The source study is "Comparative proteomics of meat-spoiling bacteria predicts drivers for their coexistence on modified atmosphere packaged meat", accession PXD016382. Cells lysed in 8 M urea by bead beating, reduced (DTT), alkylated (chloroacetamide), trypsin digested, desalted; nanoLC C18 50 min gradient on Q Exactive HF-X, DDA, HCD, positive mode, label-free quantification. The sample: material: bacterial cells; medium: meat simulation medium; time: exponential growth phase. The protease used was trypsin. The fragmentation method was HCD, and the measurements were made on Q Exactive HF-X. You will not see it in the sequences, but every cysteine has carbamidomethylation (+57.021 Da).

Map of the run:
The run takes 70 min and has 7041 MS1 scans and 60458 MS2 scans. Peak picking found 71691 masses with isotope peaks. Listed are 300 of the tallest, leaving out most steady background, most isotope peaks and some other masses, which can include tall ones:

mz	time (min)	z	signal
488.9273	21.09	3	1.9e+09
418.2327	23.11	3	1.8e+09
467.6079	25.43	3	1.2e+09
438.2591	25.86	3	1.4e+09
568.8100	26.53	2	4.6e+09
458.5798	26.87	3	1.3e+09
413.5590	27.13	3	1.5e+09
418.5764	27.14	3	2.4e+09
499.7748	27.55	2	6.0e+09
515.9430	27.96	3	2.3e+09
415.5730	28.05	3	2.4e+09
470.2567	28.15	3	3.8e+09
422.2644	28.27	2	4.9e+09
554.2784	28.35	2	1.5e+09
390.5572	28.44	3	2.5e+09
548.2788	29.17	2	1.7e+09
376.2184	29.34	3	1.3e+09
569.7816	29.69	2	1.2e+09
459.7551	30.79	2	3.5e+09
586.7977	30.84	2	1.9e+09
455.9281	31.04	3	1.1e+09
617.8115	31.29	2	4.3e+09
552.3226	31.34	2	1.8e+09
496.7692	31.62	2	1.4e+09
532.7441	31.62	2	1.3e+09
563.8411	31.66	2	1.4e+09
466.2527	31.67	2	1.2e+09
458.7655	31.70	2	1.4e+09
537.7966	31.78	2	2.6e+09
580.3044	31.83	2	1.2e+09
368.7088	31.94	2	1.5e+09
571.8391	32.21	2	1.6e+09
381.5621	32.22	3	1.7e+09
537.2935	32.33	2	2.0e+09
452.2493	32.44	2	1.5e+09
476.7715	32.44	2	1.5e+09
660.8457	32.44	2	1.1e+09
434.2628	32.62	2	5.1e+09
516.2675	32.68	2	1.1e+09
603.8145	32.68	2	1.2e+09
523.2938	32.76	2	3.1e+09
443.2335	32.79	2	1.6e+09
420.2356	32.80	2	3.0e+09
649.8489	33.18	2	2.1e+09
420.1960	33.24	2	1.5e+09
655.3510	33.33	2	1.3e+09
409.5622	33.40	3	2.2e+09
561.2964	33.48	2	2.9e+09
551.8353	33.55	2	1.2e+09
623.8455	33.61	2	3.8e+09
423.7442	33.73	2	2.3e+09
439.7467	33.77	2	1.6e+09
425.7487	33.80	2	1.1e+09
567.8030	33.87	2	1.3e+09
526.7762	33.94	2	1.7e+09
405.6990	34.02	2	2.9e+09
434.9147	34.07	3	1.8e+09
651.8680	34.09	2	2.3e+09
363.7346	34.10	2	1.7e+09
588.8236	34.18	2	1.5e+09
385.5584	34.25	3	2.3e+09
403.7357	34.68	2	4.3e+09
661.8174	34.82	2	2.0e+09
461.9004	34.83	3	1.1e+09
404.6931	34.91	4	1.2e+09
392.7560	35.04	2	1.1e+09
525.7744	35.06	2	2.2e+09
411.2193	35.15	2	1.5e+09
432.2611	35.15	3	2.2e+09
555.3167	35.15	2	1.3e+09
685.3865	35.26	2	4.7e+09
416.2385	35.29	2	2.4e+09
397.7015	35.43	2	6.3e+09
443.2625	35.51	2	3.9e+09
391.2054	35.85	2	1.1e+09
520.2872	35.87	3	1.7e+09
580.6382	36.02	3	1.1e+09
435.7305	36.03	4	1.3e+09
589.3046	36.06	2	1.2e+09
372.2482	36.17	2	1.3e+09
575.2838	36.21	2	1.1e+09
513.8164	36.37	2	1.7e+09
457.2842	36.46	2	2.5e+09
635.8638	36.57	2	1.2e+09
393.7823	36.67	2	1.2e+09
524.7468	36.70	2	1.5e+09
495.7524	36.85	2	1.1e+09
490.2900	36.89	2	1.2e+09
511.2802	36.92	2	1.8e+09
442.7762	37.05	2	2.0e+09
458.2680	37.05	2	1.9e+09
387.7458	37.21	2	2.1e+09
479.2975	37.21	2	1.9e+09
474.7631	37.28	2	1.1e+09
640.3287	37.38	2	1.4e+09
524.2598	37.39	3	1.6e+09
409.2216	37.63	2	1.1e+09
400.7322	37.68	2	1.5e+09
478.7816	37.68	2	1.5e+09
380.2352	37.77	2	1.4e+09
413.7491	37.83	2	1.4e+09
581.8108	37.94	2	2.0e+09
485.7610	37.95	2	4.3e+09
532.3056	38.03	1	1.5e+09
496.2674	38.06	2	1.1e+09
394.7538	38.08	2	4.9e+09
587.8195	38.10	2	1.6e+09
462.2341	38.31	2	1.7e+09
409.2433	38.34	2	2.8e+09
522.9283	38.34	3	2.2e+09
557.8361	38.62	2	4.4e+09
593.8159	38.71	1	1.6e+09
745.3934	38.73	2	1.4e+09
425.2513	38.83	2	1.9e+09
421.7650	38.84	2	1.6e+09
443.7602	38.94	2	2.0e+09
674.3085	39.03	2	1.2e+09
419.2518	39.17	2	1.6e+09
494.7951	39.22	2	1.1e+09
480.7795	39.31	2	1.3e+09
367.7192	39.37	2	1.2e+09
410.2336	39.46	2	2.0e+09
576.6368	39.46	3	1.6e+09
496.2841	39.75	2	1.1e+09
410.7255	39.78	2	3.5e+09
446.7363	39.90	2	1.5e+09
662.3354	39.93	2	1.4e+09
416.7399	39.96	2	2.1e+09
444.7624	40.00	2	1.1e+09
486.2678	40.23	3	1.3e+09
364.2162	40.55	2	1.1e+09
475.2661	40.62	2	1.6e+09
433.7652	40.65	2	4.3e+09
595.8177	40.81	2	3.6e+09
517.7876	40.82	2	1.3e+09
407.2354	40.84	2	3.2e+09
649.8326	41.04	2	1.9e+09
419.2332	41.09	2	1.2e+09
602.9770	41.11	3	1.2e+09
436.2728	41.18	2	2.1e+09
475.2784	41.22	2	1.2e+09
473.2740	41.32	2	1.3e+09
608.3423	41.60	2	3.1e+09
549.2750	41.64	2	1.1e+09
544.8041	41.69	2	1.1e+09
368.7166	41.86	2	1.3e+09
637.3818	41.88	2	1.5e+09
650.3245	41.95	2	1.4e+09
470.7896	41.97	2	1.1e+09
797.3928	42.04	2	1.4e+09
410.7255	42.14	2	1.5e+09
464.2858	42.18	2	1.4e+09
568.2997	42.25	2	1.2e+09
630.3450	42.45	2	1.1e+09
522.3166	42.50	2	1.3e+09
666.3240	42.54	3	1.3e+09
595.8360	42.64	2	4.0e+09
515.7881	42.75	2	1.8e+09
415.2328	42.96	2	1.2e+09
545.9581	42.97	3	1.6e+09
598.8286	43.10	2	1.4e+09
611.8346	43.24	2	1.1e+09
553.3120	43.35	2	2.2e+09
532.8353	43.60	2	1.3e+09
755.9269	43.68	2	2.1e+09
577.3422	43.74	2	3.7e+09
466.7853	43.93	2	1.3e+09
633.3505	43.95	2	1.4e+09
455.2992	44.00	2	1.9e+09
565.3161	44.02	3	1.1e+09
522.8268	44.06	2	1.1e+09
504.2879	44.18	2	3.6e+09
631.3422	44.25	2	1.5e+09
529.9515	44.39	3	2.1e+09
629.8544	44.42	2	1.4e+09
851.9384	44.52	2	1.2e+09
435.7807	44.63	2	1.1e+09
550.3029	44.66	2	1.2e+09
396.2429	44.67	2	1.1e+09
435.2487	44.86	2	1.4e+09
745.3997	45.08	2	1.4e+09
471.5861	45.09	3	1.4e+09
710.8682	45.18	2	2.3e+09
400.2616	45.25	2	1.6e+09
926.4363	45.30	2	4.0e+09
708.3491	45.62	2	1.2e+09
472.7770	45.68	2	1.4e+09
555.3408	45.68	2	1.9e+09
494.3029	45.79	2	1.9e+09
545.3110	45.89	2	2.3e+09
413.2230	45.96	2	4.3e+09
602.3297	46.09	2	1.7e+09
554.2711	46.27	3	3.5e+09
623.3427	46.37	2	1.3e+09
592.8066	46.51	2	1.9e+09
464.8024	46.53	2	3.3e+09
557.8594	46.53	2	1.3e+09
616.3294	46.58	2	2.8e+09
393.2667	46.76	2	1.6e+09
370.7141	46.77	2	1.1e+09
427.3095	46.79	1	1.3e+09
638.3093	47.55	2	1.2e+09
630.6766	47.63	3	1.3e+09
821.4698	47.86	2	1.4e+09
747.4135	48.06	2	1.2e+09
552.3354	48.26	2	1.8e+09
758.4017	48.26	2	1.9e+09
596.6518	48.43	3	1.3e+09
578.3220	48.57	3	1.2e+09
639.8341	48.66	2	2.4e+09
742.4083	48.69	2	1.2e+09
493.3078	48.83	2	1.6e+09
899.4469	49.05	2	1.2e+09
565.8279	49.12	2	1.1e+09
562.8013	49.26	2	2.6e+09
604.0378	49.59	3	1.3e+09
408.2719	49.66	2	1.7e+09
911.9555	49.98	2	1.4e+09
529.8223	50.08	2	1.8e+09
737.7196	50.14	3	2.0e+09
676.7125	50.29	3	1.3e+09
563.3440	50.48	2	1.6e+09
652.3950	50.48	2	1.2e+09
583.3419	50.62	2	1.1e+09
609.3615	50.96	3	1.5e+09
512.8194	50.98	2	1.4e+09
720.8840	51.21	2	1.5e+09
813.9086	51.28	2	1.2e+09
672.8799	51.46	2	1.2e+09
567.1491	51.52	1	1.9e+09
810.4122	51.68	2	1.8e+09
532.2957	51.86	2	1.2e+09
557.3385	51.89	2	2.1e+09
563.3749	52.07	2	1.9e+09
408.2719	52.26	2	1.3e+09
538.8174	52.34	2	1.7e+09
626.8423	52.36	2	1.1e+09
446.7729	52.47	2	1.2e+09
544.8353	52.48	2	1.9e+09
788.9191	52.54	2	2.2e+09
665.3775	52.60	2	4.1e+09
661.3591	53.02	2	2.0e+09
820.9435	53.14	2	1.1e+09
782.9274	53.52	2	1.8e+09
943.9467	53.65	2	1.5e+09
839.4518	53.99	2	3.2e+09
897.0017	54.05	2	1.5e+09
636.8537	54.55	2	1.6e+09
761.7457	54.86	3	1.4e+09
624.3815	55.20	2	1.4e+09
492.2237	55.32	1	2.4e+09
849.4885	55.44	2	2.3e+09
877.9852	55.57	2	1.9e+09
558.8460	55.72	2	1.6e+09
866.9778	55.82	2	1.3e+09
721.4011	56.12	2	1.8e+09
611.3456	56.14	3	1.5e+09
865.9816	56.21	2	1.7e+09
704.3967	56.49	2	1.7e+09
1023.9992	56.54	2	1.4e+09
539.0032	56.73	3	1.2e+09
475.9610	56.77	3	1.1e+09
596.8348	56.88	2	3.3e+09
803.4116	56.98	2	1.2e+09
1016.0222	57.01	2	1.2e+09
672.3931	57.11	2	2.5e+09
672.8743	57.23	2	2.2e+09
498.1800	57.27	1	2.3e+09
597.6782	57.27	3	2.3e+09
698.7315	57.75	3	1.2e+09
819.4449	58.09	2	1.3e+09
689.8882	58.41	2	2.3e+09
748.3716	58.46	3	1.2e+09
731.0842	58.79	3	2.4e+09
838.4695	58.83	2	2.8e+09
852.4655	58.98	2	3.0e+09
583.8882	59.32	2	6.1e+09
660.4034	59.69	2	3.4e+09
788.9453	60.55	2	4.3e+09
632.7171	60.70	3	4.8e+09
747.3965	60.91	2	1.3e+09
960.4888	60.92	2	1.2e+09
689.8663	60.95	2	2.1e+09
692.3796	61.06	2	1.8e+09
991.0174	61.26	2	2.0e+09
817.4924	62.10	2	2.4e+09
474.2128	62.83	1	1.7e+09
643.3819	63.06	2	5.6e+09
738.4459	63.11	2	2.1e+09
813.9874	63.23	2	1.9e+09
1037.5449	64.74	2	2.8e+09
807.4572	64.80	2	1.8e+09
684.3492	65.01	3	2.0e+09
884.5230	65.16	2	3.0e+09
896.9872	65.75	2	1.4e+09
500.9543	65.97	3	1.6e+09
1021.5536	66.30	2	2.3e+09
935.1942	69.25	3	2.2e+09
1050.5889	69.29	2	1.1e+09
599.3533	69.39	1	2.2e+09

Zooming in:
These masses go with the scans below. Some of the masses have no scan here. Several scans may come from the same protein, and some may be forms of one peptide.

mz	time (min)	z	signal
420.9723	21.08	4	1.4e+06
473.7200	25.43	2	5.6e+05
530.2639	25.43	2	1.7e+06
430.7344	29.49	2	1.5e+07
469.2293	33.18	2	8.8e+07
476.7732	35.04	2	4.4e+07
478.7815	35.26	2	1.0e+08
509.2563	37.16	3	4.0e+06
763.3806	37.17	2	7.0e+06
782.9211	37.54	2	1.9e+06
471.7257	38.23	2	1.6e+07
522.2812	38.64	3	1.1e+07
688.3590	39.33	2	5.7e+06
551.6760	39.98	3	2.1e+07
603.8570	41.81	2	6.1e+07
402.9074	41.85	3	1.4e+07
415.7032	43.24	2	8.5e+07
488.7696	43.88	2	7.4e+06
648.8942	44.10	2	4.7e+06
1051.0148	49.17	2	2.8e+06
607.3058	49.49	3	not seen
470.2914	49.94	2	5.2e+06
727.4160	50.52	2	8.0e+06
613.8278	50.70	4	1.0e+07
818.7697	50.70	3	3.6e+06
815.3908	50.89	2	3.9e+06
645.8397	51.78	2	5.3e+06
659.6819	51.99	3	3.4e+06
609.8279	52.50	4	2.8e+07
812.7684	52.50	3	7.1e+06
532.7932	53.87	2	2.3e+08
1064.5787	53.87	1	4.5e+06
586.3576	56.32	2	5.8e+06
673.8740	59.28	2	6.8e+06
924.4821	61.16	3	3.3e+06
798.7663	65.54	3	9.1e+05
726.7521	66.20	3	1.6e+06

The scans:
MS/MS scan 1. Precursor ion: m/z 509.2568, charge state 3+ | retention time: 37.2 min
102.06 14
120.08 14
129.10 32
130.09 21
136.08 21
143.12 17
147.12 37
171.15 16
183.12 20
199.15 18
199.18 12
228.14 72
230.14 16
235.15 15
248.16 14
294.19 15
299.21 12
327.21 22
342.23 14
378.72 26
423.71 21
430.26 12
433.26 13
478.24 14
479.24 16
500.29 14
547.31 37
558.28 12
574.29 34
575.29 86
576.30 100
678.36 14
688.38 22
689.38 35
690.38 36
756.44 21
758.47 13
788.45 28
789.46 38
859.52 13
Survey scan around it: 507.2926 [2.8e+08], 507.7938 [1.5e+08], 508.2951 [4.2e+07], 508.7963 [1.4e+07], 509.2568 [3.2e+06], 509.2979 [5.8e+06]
Top candidate: RYLNEGDMEAVTK, 90%
Marked peaks: imm(E) 102.06, y1-H2O 129.10, y1-NH3 130.09, imm(Y) 136.08, y1 147.12, y2 248.16, b3 433.26, b4 547.31, y6 678.36

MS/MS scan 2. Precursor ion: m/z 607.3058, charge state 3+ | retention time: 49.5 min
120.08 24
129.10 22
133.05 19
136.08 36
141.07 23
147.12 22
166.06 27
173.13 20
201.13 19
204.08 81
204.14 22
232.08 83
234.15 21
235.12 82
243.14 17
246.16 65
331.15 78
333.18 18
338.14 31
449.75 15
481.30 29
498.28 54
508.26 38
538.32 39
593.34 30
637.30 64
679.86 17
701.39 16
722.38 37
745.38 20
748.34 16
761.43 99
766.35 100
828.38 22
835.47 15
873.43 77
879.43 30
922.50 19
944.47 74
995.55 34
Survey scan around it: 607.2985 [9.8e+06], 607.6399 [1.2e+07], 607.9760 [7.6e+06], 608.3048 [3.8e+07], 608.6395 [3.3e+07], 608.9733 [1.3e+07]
Top candidate: CAVMTFDPHPSMVLSK, 90%
Marked peaks: imm(F) 120.08, y1-H2O 129.10, a1 133.05, y1 147.12, a2 204.08, b2 232.08, y2 234.15, b3 331.15, y8++ 449.75, y9++ 498.28, y12++ 679.86, y13++ 745.38, y7 761.43, b15-H2O++ 828.38, y9 995.55

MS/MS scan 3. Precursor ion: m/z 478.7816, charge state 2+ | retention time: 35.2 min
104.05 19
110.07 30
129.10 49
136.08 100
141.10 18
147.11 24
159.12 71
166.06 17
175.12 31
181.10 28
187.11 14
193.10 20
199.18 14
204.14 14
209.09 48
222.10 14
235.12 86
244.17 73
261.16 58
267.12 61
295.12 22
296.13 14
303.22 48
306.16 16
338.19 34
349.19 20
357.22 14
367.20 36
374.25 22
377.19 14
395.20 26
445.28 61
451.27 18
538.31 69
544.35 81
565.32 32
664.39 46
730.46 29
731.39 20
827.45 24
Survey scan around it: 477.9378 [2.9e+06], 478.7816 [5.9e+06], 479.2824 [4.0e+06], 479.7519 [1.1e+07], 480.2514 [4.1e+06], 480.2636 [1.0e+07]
Top candidate: EPSVVAINK, 99%
Marked peaks: y1-H2O 129.10, y1 147.11, b2-H2O 209.09, y2 261.16, b3-H2O 296.13, y3-NH3 357.22, y3 374.25, b4-H2O 395.20, y4 445.28, y5 544.35, y7 730.46

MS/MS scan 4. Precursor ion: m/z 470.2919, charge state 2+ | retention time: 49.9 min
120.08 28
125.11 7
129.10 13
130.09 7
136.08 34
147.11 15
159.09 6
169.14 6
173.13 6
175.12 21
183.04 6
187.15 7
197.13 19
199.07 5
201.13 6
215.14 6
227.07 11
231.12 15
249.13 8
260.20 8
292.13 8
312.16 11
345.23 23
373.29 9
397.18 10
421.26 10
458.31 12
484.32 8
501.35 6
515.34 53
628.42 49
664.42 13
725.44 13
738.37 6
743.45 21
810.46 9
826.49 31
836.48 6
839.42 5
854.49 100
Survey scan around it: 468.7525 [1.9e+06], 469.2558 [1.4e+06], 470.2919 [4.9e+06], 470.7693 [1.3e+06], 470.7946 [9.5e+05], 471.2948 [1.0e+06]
Top candidate: [Gln->pyro-Glu]-QDLARLLK, 90%
Marked peaks: y1-NH3 130.09, y1 147.11, a2 199.07, b2 227.07, y2 260.20, a3 312.16, y3 373.29

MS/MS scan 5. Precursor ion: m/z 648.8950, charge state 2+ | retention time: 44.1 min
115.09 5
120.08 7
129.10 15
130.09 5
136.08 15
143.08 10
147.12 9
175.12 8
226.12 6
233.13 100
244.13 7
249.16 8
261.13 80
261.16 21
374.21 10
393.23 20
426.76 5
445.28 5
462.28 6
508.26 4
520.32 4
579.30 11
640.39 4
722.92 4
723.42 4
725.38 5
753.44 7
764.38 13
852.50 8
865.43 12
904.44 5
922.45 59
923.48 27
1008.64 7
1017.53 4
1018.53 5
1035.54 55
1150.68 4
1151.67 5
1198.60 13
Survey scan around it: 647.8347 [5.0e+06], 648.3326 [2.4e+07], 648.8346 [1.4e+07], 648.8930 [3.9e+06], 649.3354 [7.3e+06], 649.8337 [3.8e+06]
Relative to scan 3, this peptide measures about 340.23 Da heavier. Shared peaks include scan 3's y1, y2 and y4.
Top candidate: ALREPSVVAINK, 90%
Marked peaks: y1-H2O 129.10, y1-NH3 130.09, y1 147.12, y2-NH3 244.13, y2 261.16, b8++ 426.76, y4 445.28, b9++ 462.28, b7 753.44, b8 852.50, b11 1150.68

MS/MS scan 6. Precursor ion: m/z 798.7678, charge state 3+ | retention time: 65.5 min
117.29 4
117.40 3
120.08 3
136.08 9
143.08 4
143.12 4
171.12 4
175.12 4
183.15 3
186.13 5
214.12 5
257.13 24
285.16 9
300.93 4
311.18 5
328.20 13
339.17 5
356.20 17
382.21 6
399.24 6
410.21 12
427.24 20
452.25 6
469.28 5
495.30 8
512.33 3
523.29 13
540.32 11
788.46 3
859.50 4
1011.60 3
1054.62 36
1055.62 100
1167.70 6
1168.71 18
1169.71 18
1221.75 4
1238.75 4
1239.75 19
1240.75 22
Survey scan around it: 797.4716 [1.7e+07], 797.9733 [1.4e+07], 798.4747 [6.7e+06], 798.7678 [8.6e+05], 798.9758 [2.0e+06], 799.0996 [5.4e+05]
Top candidate: KYEIDSLCYPIQLAYLLYK isolated at M+1, 40%; alternatively YGLSDGLLARFWHTDFNIIR, 5%
More than one peptide fits the precursor and some of the fragments.
Marked peaks (top candidate): imm(Y) 136.08, y8 1011.60, y10 1221.75

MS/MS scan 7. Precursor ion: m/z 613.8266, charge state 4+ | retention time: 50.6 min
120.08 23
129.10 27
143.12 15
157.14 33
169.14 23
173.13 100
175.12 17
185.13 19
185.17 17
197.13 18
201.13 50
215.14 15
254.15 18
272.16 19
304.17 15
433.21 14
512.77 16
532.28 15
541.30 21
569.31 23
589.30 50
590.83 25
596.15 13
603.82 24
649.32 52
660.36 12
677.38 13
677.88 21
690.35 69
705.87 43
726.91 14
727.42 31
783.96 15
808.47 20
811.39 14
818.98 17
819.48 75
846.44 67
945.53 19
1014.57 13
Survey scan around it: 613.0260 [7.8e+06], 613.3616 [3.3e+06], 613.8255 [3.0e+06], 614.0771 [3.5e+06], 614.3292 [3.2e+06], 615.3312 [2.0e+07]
Top candidate: GMGIGKPHVM[Oxidation]ICIPVGVTGVEER, 50%; alternatively GM[Oxidation]GIGKPHVMICIPVGVTGVEER, 40%
Same sequence; the site is what is uncertain.
Marked peaks (top candidate): y1 175.12, int. PVG 254.15, y2 304.17, y3 433.21, b10++ 512.77, y4 532.28, b11++ 569.31, y5 589.30, b12++ 649.32, y6 690.35, b13++ 705.87, y8 846.44

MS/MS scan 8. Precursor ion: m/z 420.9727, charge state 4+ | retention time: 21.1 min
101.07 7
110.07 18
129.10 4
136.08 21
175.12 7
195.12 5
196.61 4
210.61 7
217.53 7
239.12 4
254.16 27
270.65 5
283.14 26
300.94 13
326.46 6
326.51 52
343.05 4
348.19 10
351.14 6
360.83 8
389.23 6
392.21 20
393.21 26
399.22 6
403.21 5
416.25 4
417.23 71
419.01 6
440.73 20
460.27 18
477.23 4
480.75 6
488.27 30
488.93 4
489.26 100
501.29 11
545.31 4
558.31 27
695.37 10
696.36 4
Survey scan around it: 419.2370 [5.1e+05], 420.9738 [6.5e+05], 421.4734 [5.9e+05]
Top candidate: no confident match

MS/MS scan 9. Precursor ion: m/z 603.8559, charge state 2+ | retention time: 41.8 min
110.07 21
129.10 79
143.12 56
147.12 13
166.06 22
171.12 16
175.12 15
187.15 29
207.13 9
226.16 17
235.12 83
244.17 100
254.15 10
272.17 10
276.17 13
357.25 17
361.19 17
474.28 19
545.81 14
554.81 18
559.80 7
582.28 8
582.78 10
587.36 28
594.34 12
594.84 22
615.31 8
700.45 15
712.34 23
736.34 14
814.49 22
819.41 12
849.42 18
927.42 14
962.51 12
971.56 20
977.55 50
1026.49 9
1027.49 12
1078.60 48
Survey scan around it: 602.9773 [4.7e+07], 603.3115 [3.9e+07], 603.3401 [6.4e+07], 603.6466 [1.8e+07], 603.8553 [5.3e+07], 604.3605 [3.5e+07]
Top candidate: KTYNLLIGER, 99%
Marked peaks: y1 175.12, y3 361.19, y4 474.28, y5 587.36, y6 700.45, y7 814.49, y8 977.55, y9 1078.60

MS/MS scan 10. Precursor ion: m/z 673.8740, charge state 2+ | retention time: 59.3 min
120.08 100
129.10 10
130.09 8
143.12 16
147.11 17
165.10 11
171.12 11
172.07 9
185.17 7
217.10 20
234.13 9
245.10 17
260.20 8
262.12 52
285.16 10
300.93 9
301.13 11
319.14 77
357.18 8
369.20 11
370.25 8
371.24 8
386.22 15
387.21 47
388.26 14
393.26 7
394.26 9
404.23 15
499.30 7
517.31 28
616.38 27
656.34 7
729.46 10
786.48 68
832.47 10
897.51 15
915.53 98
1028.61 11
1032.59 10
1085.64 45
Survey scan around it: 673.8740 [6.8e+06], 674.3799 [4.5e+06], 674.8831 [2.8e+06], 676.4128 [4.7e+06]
Top candidate: FNGIEGLVEQLK, 90%
Marked peaks: imm(F) 120.08, y1-H2O 129.10, y1-NH3 130.09, int. GI-CO 143.12, y1 147.11, int. GI 171.12, int. NG 172.07, a2 234.13, b2-NH3 245.10, y2 260.20, b2 262.12, int. NGI 285.16, b3-H2O 301.13, b3 319.14, int. VEQ 357.18, y3-H2O 370.25, y3-NH3 371.24, y3 388.26, y4-H2O 499.30, y4 517.31, y5 616.38, y6 729.46, y7 786.48, y8-H2O 897.51, y8 915.53, y9 1028.61, y10 1085.64

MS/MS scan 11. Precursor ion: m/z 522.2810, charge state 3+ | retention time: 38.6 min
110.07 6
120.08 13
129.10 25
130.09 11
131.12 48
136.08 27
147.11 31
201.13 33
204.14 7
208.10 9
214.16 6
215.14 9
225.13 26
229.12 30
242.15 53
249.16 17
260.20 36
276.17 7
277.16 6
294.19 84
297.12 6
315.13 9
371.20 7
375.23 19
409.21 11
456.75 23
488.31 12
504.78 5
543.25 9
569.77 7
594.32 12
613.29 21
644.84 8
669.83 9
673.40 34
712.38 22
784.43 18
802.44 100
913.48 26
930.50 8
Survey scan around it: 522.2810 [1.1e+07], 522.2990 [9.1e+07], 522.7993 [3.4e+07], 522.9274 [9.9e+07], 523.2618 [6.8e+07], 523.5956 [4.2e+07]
Top candidate: YLTPLAQKGDEMAK, 60%
Marked peaks: y1-NH3 130.09, imm(Y) 136.08, y1 147.11, y2-NH3 201.13, a2 249.16, b2 277.16, y11++ 594.32, y12++ 644.84

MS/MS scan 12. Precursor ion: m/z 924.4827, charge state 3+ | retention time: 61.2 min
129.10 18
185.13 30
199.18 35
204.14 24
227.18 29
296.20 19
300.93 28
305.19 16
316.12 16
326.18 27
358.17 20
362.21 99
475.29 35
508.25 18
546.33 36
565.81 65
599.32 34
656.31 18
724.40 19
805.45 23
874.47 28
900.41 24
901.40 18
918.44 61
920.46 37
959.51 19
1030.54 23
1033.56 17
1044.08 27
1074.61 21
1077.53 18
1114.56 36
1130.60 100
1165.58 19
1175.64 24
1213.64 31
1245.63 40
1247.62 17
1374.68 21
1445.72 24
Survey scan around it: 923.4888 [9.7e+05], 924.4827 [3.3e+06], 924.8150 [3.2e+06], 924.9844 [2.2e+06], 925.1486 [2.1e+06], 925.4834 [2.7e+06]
Top candidate: LISEETNMPVVIAEDPLDCVAIGTGK, 99%
Marked peaks: y1-H2O 129.10, int. IA 185.13, a2 199.18, y2 204.14, b2 227.18, b3-H2O 296.20, y3 305.19, int. AED 316.12, int. DPL 326.18, y4 362.21, y5 475.29, y6 546.33, y11++ 565.81, int. PLDCVA 656.31, b8 918.44, y9 920.46, b10 1114.56, y11 1130.60, b11 1213.64, y12 1245.63, y13 1374.68, y14 1445.72

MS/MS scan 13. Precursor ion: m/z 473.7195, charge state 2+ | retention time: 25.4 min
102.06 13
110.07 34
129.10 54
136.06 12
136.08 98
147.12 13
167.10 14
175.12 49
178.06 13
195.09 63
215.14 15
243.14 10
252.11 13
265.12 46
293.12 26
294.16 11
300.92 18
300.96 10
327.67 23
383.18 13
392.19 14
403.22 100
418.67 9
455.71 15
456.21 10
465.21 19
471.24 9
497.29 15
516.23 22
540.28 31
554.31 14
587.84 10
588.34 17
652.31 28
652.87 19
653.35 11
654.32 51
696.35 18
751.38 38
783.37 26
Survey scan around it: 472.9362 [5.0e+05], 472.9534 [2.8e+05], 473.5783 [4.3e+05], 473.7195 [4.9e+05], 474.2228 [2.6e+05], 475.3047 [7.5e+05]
Top candidate: YENHPMR, 98%
Marked peaks: imm(E) 102.06, imm(H) 110.07, imm(Y) 136.08, y1 175.12, int. NH 252.11, a2 265.12, b2 293.12, y5++ 327.67, y6-H2O++ 383.18, y6++ 392.19, y3 403.22, prec-NH3++ 465.21, y4 540.28, y5 654.32, y6 783.37

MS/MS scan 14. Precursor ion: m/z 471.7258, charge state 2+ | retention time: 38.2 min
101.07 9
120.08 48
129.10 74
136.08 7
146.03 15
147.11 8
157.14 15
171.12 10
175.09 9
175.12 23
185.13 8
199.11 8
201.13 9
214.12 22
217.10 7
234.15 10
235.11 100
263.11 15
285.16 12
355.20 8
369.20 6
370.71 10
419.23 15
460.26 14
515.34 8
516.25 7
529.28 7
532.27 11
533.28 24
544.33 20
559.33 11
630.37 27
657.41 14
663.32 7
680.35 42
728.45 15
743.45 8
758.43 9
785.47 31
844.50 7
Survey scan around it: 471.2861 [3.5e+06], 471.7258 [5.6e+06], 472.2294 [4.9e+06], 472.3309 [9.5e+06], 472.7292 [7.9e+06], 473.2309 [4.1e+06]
Top candidate: DFFNGQSK, 95%
Marked peaks: imm(Q) 101.07, imm(F) 120.08, y1-H2O 129.10, y1 147.11, y2 234.15, a2 235.11, b2 263.11, y4 419.23, y5-NH3 516.25, y5 533.28, y6-NH3 663.32, y6 680.35

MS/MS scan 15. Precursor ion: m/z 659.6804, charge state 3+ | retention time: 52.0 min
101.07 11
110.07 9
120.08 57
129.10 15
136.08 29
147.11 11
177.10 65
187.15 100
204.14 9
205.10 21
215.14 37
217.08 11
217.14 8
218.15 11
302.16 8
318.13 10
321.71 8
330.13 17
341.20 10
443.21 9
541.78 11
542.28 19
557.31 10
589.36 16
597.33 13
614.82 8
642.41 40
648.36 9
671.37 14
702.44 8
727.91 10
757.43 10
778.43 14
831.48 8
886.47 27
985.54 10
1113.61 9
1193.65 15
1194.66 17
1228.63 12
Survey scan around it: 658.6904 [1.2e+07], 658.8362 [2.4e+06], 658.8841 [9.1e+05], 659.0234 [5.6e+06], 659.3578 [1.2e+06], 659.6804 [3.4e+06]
Top candidate: GFSETLLDGAVEDPELRK isolated at M+1, 99%
Marked peaks: imm(F) 120.08, y1-H2O 129.10, y1 147.11, a2 177.10, int. TL-CO 187.15, b2 205.10, int. TL 215.14, int. SE 217.08, int. SET 318.13, y5++ 321.71, y10++ 557.31, y11++ 614.82, y5 642.41, y12++ 671.37, y13++ 727.91, y6 757.43, y14++ 778.43, y7 886.47, y8 985.54, y10 1113.61, y11 1228.63

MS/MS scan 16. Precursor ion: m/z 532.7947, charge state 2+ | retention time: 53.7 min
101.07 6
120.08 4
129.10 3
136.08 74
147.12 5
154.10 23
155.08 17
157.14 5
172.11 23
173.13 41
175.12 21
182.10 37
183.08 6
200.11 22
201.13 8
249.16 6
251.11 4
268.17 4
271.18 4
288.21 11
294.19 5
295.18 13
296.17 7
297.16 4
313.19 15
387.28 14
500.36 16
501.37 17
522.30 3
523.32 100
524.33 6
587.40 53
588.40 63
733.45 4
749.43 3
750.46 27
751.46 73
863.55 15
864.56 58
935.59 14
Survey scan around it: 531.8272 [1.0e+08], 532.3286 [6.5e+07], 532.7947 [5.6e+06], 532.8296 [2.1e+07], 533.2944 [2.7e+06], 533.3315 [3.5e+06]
Top candidate: SLDNIDLFK, 90%
Marked peaks: imm(F) 120.08, y1-H2O 129.10, y1 147.12, a2 173.13, b2 201.13, y2 294.19, y4 522.30, y6 749.43
Probable co-eluting peptide: QALYSLVLR, charge 2, m/z 531.83; its peaks: y1 175.12, b2 200.11, y2 288.21, b3 313.19, y3 387.28, y4 500.36, y5 587.40, y6 750.46, y7 863.55

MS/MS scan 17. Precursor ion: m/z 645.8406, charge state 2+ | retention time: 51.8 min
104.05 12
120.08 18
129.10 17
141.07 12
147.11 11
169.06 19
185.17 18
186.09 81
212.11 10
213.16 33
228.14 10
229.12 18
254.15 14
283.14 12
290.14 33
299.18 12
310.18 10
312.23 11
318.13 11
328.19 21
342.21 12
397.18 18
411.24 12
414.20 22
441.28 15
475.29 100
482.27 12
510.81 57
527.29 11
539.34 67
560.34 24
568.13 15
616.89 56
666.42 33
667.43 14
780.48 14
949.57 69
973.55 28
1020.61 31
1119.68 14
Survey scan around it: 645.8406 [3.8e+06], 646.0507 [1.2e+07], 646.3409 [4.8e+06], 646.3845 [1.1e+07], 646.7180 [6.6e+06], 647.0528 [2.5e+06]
Top candidate: MWGNEVNLLSK, 60%
Marked peaks: imm(M) 104.05, y1 147.11, a2 290.14, b2 318.13, y9 973.55

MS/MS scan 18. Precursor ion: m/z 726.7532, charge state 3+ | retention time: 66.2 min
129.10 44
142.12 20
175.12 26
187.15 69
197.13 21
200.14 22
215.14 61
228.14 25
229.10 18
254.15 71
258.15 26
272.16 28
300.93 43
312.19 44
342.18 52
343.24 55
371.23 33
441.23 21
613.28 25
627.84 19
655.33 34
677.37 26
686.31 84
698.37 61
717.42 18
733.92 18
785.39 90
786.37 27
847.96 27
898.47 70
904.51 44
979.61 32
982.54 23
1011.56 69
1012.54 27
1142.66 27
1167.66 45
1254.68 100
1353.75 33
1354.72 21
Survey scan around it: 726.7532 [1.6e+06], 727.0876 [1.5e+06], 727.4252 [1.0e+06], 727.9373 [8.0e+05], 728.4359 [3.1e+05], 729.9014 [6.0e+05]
Top candidate: LTGVLNNLVSGVLLVNMEHR, 99%
Marked peaks: y1 175.12, a2 187.15, b2-H2O 197.13, int. LN-CO 200.14, b2 215.14, int. LN 228.14, int. NN 229.10, b3-H2O 254.15, int. TGV 258.15, b3 272.16, int. LNN 342.18, a4 343.24, b4 371.23, y3 441.23, y11++ 627.84, y12++ 677.37, y5 686.31, y13++ 733.92, y6 785.39, y15++ 847.96, y7 898.47, y16++ 904.51, y18++ 982.54, y8 1011.56, b12 1167.66, y11 1254.68, y12 1353.75

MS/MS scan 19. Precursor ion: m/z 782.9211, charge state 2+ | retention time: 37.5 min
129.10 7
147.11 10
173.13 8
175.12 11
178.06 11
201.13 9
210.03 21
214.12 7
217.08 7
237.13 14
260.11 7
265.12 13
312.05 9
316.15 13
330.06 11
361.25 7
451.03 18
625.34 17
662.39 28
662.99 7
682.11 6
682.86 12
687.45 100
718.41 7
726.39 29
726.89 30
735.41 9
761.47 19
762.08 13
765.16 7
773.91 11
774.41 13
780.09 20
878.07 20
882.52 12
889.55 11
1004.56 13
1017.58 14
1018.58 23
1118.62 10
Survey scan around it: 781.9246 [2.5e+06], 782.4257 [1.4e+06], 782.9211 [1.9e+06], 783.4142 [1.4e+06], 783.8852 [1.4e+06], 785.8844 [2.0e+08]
Top candidate: LSDMNDKVSSTVIR, 90%
Marked peaks: a2 173.13, y1 175.12, b2 201.13, b3 316.15, y11++ 625.34, y6 662.39, y12++ 682.86, y7 761.47, prec-H2O++ 773.91, prec-NH3++ 774.41, y8 889.55, y10 1118.62

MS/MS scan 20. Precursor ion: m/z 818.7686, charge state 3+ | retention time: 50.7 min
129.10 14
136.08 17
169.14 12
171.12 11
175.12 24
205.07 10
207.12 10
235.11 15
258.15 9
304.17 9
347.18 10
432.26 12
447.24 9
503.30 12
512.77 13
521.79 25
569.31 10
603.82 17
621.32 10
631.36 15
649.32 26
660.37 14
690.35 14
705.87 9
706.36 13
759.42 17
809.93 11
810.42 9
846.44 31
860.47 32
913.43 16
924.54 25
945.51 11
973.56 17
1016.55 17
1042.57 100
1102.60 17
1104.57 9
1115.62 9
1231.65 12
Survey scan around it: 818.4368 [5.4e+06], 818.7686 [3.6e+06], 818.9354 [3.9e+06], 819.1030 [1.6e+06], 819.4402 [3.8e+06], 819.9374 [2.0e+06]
Top candidate: GM[Oxidation]GIGKPHVMICIPVGVTGVEER isolated at M+2, 98%
Marked peaks: int. GI 171.12, y1 175.12, b2 205.07, int. GVT 258.15, y2 304.17, b9++ 447.24, b10++ 512.77, y10++ 521.79, b11++ 569.31, b12++ 649.32, y6 690.35, b13++ 705.87, y8 846.44, y9 945.51, y10 1042.57, y21-H2O++ 1115.62

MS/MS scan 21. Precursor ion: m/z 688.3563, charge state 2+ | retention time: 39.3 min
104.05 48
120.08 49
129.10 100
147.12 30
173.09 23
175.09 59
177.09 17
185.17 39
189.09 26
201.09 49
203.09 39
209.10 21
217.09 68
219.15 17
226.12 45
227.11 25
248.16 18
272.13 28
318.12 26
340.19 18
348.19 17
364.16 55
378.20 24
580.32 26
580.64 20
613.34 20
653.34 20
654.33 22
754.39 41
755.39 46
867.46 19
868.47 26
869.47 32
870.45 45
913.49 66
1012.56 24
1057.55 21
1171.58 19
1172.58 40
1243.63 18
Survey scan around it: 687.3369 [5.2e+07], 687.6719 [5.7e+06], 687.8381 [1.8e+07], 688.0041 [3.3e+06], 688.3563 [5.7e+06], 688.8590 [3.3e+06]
Top candidate: SEFVSNVSHELK, 90%
Marked peaks: imm(F) 120.08, y1-H2O 129.10, y1 147.12, a2 189.09, b2 217.09, y6-NH3++ 348.19, b3 364.16, y10++ 580.32, y5 613.34, y8 913.49, y9 1012.56
Probable co-eluting peptide: MADSTLTFQSGSK, charge 2, m/z 686.83; its peaks: b2 203.09, b3 318.12, y4 378.20, y6 653.34, y7 754.39

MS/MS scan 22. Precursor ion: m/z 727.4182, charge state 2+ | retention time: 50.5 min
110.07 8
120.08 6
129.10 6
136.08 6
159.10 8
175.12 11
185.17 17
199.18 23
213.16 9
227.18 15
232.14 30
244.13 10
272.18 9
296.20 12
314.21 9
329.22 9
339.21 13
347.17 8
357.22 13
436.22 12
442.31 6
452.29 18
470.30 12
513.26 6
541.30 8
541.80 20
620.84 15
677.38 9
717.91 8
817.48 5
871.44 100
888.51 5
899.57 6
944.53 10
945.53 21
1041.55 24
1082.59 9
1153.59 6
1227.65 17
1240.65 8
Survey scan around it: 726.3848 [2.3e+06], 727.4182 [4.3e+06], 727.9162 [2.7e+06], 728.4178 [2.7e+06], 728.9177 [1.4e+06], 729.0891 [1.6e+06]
Top candidate: LISVGIPGQEIN[Deamidated]GR, 99%
Marked peaks: y1 175.12, a2 199.18, b2 227.18, y2 232.14, int. SVG 244.13, b3-H2O 296.20, b3 314.21, y3 347.17, int. ISVG 357.22, y8++ 436.22, a5 442.31, b5-H2O 452.29, b5 470.30, y8 871.44, y10 1041.55, y12 1227.65

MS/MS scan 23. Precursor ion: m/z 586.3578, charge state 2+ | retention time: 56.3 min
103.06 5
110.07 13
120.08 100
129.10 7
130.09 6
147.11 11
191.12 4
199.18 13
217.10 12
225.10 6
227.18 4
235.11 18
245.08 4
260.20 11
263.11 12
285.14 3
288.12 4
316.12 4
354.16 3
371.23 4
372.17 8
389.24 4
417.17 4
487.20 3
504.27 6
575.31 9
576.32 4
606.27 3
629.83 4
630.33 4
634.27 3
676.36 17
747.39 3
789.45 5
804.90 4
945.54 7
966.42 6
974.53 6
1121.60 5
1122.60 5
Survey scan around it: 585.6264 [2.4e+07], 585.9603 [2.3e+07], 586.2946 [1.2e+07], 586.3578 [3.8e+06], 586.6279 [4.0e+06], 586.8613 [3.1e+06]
Top candidate: LIEDILQLSK, 60%
Marked peaks: y1-NH3 130.09, y1 147.11, a2 199.18, b2 227.18, y8 945.54

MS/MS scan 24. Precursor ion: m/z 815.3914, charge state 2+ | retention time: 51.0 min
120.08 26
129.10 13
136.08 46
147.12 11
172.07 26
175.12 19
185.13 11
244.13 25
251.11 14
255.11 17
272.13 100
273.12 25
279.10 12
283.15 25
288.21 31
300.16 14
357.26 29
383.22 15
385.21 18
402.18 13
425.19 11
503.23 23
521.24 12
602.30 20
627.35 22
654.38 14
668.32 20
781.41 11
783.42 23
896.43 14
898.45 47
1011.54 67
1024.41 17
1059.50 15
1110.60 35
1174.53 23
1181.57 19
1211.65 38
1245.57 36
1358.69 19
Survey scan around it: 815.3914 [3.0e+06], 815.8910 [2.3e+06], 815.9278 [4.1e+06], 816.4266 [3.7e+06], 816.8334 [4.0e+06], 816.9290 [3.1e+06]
Top candidate: DGVIADYDITAAM[Oxidation]MK, 50%; alternatively DGVIADYDITAAMM[Oxidation]K, 50%
Same sequence; the site is what is uncertain.
Marked peaks (top candidate): y1-H2O 129.10, imm(Y) 136.08, y1 147.12, a3 244.13, b3 272.13, int. IAD 300.16, b4 385.21, y3 425.19, y9-H2O++ 521.24, y6 668.32, y7 781.41, y8 896.43, y9 1059.50, y10 1174.53, y11-CH4SO 1181.57, y11 1245.57

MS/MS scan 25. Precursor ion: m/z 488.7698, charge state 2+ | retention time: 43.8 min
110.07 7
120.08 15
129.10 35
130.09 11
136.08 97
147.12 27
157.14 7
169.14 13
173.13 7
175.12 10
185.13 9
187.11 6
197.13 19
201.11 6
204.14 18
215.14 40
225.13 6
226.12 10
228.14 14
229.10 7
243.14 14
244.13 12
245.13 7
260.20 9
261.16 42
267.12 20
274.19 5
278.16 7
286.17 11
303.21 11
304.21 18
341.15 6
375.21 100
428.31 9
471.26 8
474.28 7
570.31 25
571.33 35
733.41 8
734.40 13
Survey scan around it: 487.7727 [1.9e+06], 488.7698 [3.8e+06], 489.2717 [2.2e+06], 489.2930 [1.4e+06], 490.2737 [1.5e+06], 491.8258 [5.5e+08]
Top candidate: ELYPVPMK, 99%
Marked peaks: y1-H2O 129.10, y1-NH3 130.09, imm(Y) 136.08, y1 147.12, int. PV-CO 169.14, int. PV 197.13, int. PM-CO 201.11, a2 215.14, b2-H2O 225.13, int. PM 229.10, b2 243.14, y2 278.16, y5++ 286.17, y3 375.21, y4 474.28, y5 571.33, y6 734.40

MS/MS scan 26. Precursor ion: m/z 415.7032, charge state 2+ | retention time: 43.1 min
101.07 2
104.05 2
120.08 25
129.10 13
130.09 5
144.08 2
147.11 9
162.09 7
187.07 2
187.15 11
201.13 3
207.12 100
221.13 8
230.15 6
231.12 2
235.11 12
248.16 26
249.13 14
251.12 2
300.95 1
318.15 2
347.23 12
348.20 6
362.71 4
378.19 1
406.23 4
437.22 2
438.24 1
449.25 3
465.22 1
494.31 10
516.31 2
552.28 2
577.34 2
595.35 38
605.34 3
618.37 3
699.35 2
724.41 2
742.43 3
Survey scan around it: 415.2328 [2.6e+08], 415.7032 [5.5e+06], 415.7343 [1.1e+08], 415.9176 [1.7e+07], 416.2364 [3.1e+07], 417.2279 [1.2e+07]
Top candidate: MFNFGSK, 90%
Marked peaks: imm(M) 104.05, imm(F) 120.08, y1-NH3 130.09, y1 147.11, a2 251.12, y4 438.24, y5 552.28, y6 699.35

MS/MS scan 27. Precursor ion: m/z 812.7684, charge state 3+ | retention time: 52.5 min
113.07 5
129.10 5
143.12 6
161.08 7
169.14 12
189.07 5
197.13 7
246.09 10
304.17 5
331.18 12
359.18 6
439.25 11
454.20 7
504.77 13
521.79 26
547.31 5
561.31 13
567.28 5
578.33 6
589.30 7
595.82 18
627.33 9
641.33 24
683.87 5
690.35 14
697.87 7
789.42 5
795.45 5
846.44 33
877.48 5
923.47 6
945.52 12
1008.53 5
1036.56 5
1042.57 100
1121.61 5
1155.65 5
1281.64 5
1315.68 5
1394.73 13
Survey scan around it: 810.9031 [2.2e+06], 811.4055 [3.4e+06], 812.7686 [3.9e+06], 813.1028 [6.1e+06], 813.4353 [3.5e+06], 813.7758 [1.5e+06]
Top candidate: GMGIGKPHVMICIPVGVTGVEER, 99%
Marked peaks: a2 161.08, int. PV-CO 169.14, b2 189.07, int. PV 197.13, b3 246.09, y2 304.17, a4 331.18, b4 359.18, b9++ 439.25, b10++ 504.77, y10++ 521.79, b11++ 561.31, y11++ 578.33, y5 589.30, b12++ 641.33, y6 690.35, b13++ 697.87, y7 789.42, y8 846.44, b9 877.48, y9 945.52, b10 1008.53, y10 1042.57, b11 1121.61, y11 1155.65, b12 1281.64, y12 1315.68, b13 1394.73

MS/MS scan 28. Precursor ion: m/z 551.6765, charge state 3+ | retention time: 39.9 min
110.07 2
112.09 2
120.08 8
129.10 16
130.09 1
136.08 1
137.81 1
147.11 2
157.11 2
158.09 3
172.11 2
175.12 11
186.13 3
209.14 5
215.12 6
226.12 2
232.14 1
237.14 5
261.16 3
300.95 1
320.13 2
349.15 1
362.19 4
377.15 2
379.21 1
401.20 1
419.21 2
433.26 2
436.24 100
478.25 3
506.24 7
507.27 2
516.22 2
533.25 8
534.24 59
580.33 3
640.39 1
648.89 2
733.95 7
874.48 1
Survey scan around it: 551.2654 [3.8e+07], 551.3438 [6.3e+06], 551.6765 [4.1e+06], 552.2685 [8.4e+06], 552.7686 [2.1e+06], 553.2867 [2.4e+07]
Top candidate: GKGIALREPSVVAINK isolated at M+1, 85%
Marked peaks: imm(R-NH3) 112.09, y1-H2O 129.10, y1-NH3 130.09, y1 147.11, b2 186.13, b3-NH3 226.12, y2 261.16, y12-NH3++ 640.39, y12++ 648.89, y14++ 733.95

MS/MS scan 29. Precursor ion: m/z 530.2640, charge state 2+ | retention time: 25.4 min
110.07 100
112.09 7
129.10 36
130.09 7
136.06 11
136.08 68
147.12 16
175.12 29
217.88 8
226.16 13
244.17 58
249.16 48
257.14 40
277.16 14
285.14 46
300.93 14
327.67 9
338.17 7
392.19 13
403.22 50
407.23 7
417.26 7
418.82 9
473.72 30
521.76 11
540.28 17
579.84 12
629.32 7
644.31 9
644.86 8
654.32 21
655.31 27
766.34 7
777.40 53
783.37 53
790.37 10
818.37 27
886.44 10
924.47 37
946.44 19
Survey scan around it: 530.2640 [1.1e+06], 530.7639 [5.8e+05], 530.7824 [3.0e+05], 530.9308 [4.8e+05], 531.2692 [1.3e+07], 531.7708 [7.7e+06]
Relative to scan 13, this peptide measures about 113.09 Da heavier. The two peak together, so the shorter may have broken off the longer in the ion source. The peaks in common include that scan's y1, y3, y4, y5, y5++, y6 and y6++.
Top candidate: LYENHPMR, 99%
Marked peaks: imm(H) 110.07, imm(R-NH3) 112.09, imm(Y) 136.08, y1 175.12, a2 249.16, b2 277.16, y5++ 327.67, y6++ 392.19, y3 403.22, y7++ 473.72, prec-NH3++ 521.76, y4 540.28, y5 654.32, y6-NH3 766.34, y6 783.37, y7 946.44

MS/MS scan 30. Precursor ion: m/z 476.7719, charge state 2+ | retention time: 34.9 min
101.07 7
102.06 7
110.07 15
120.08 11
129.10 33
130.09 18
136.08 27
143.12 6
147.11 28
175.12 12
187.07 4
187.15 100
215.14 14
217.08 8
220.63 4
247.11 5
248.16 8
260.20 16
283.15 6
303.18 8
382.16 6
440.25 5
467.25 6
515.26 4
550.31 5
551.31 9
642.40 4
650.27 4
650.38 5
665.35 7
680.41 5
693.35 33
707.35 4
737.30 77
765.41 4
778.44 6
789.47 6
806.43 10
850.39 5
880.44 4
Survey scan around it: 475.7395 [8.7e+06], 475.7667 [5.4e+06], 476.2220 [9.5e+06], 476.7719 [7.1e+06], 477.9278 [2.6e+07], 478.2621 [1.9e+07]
Top candidate: YFRPELK, 99%
Marked peaks: imm(E) 102.06, imm(F) 120.08, y1-H2O 129.10, y1-NH3 130.09, imm(Y) 136.08, y1 147.11, y2 260.20, a2 283.15, b3 467.25, y5 642.40, a5 665.35, b5 693.35, a6 778.44, y6 789.47, b6 806.43

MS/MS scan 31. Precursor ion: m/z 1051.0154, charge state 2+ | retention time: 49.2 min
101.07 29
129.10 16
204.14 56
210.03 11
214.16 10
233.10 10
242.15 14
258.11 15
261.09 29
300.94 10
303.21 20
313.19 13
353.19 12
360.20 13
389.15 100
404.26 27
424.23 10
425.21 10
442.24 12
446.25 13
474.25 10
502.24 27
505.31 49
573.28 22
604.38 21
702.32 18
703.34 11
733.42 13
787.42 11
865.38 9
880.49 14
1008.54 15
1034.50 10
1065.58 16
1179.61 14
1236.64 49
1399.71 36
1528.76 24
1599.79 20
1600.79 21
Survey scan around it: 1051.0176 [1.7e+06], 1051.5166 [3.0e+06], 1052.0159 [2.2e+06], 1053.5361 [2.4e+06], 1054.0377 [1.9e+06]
Top candidate: MEQLAEYGNGQFEVTTVGK, 99%
Marked peaks: imm(Q) 101.07, y1-H2O 129.10, y2 204.14, int. QL-CO 214.16, a2 233.10, int. QL 242.15, int. EQ 258.11, b2 261.09, y3 303.21, int. QLA 313.19, b3 389.15, y4 404.26, int. EQLA 442.24, a4 474.25, b4 502.24, y5 505.31, b5 573.28, y6 604.38, b6 702.32, y7 733.42, b7 865.38, y8 880.49, y10 1065.58, y11 1179.61, y12 1236.64, y13 1399.71, y14 1528.76, y15 1599.79, y15 isotope 1600.79

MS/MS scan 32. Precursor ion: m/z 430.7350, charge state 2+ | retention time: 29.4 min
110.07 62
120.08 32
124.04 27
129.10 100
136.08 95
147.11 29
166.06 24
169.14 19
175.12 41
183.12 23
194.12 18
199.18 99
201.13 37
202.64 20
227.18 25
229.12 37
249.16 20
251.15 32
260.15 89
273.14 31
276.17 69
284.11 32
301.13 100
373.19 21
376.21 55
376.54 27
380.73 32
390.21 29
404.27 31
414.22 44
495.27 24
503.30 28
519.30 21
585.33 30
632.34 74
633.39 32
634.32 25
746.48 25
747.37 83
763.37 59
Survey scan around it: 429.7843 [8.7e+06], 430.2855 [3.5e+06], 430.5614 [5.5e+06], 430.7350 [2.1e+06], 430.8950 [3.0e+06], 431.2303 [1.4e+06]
Top candidate: LDEINTR, 99%
Marked peaks: y1 175.12, a2 201.13, b2 229.12, y2 276.17, y3-NH3 373.19, y3 390.21, y4 503.30, y5 632.34, y6 747.37

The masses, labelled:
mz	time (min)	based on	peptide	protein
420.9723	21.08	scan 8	unknown	-
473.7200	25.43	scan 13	YENHPMR	ABC transporter (A0A1D2JTI7)
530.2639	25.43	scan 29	LYENHPMR	ABC transporter (A0A1D2JTI7)
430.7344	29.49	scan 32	LDEINTR	Riboflavin biosynthesis protein (A0A1D2KQZ9)
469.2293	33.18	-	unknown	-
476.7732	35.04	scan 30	YFRPELK	Riboflavin biosynthesis protein (A0A1D2KQZ9)
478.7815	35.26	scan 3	EPSVVAINK	mreB
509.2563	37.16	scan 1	RYLNEGDMEAVTK	Riboflavin biosynthesis protein (A0A1D2KQZ9)
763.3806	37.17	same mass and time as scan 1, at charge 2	RYLNEGDMEAVTK	Riboflavin biosynthesis protein (A0A1D2KQZ9)
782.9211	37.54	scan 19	LSDMNDKVSSTVIR	Riboflavin biosynthesis protein (A0A1D2KQZ9)
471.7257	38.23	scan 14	DFFNGQSK	Riboflavin biosynthesis protein (A0A1D2KQZ9)
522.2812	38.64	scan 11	YLTPLAQKGDEMAK (uncertain)	Riboflavin biosynthesis protein (A0A1D2KQZ9), if the peptide is right
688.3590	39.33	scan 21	SEFVSNVSHELK	histidine kinase (A0A1D2LG12)
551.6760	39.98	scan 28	GKGIALREPSVVAINK isolated at M+1	mreB
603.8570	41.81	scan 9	KTYNLLIGER	mreB
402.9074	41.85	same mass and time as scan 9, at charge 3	KTYNLLIGER	mreB
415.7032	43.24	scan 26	MFNFGSK	mreB
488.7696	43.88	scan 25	ELYPVPMK	ABC transporter (A0A1D2JTI7)
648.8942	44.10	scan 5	ALREPSVVAINK	mreB
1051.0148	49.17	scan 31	MEQLAEYGNGQFEVTTVGK	Riboflavin biosynthesis protein (A0A1D2KQZ9)
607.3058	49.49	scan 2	CAVMTFDPHPSMVLSK	Riboflavin biosynthesis protein (A0A1D2KQZ9)
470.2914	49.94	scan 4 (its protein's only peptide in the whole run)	[Gln->pyro-Glu]-QDLARLLK	KRT6B of Homo sapiens (or a close relative), a contaminant (rests on one peptide)
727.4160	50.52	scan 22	LISVGIPGQEIN[Deamidated]GR	Putative transcriptional regulator/sugar kinase, ROK familly (A0A1D2LPF9)
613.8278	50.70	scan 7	GMGIGKPHVM[Oxidation]ICIPVGVTGVEER (site uncertain)	mreB
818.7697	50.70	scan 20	GM[Oxidation]GIGKPHVMICIPVGVTGVEER isolated at M+2	mreB
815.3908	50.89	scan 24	DGVIADYDITAAM[Oxidation]MK (site uncertain)	mreB
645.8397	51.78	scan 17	MWGNEVNLLSK (uncertain)	AB hydrolase-1 domain-containing protein (A0A2X0QE43), if the peptide is right
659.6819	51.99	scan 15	GFSETLLDGAVEDPELRK isolated at M+1	histidine kinase (A0A1D2LG12)
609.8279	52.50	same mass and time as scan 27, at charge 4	GMGIGKPHVMICIPVGVTGVEER	mreB
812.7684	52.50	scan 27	GMGIGKPHVMICIPVGVTGVEER	mreB
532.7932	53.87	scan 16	SLDNIDLFK	mreB
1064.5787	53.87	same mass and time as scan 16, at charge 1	SLDNIDLFK	mreB
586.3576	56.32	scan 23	LIEDILQLSK (uncertain)	histidine kinase (A0A1D2LG12), if the peptide is right
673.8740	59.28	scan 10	FNGIEGLVEQLK	Riboflavin biosynthesis protein (A0A1D2KQZ9)
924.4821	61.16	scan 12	LISEETNMPVVIAEDPLDCVAIGTGK	mreB
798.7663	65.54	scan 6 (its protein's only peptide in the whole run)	KYEIDSLCYPIQLAYLLYK isolated at M+1 (only a guess)	Metal-independent alpha-mannosidase (A0A2X0QHU9), if the peptide is right (rests on one peptide)
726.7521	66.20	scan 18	LTGVLNNLVSGVLLVNMEHR	histidine kinase (A0A1D2LG12)

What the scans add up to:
- Scans 1, 2, 10, 14, 19, 30, 31 and 32: 8 peptides of Riboflavin biosynthesis protein (CNY62_12475, A0A1D2KQZ9). These scans cover residues 52-67, 139-184 and 281-314 of its 316 residues. Scan 11 may belong here too.
- Scans 3, 5, 7, 9, 12, 16, 20, 24, 26, 27 and 28: 9 peptides of Cell shape-determining protein MreB (mreB, A0A1D2KDI7). These scans cover residues 1-7, 24-39, 70-84, 93-115, 195-204 and 298-332 of its 338 residues.
- Scans 13, 25 and 29: 3 peptides of ABC transporter (CNY62_03295, A0A1D2JTI7). These scans cover residues 324-339 of its 403 residues.
- Scans 15, 18 and 21: 3 peptides of histidine kinase (BTBSAS_70073, A0A1D2LG12). These scans cover residues 255-274, 369-380 and 388-405 of its 595 residues. Scan 23 may belong here too.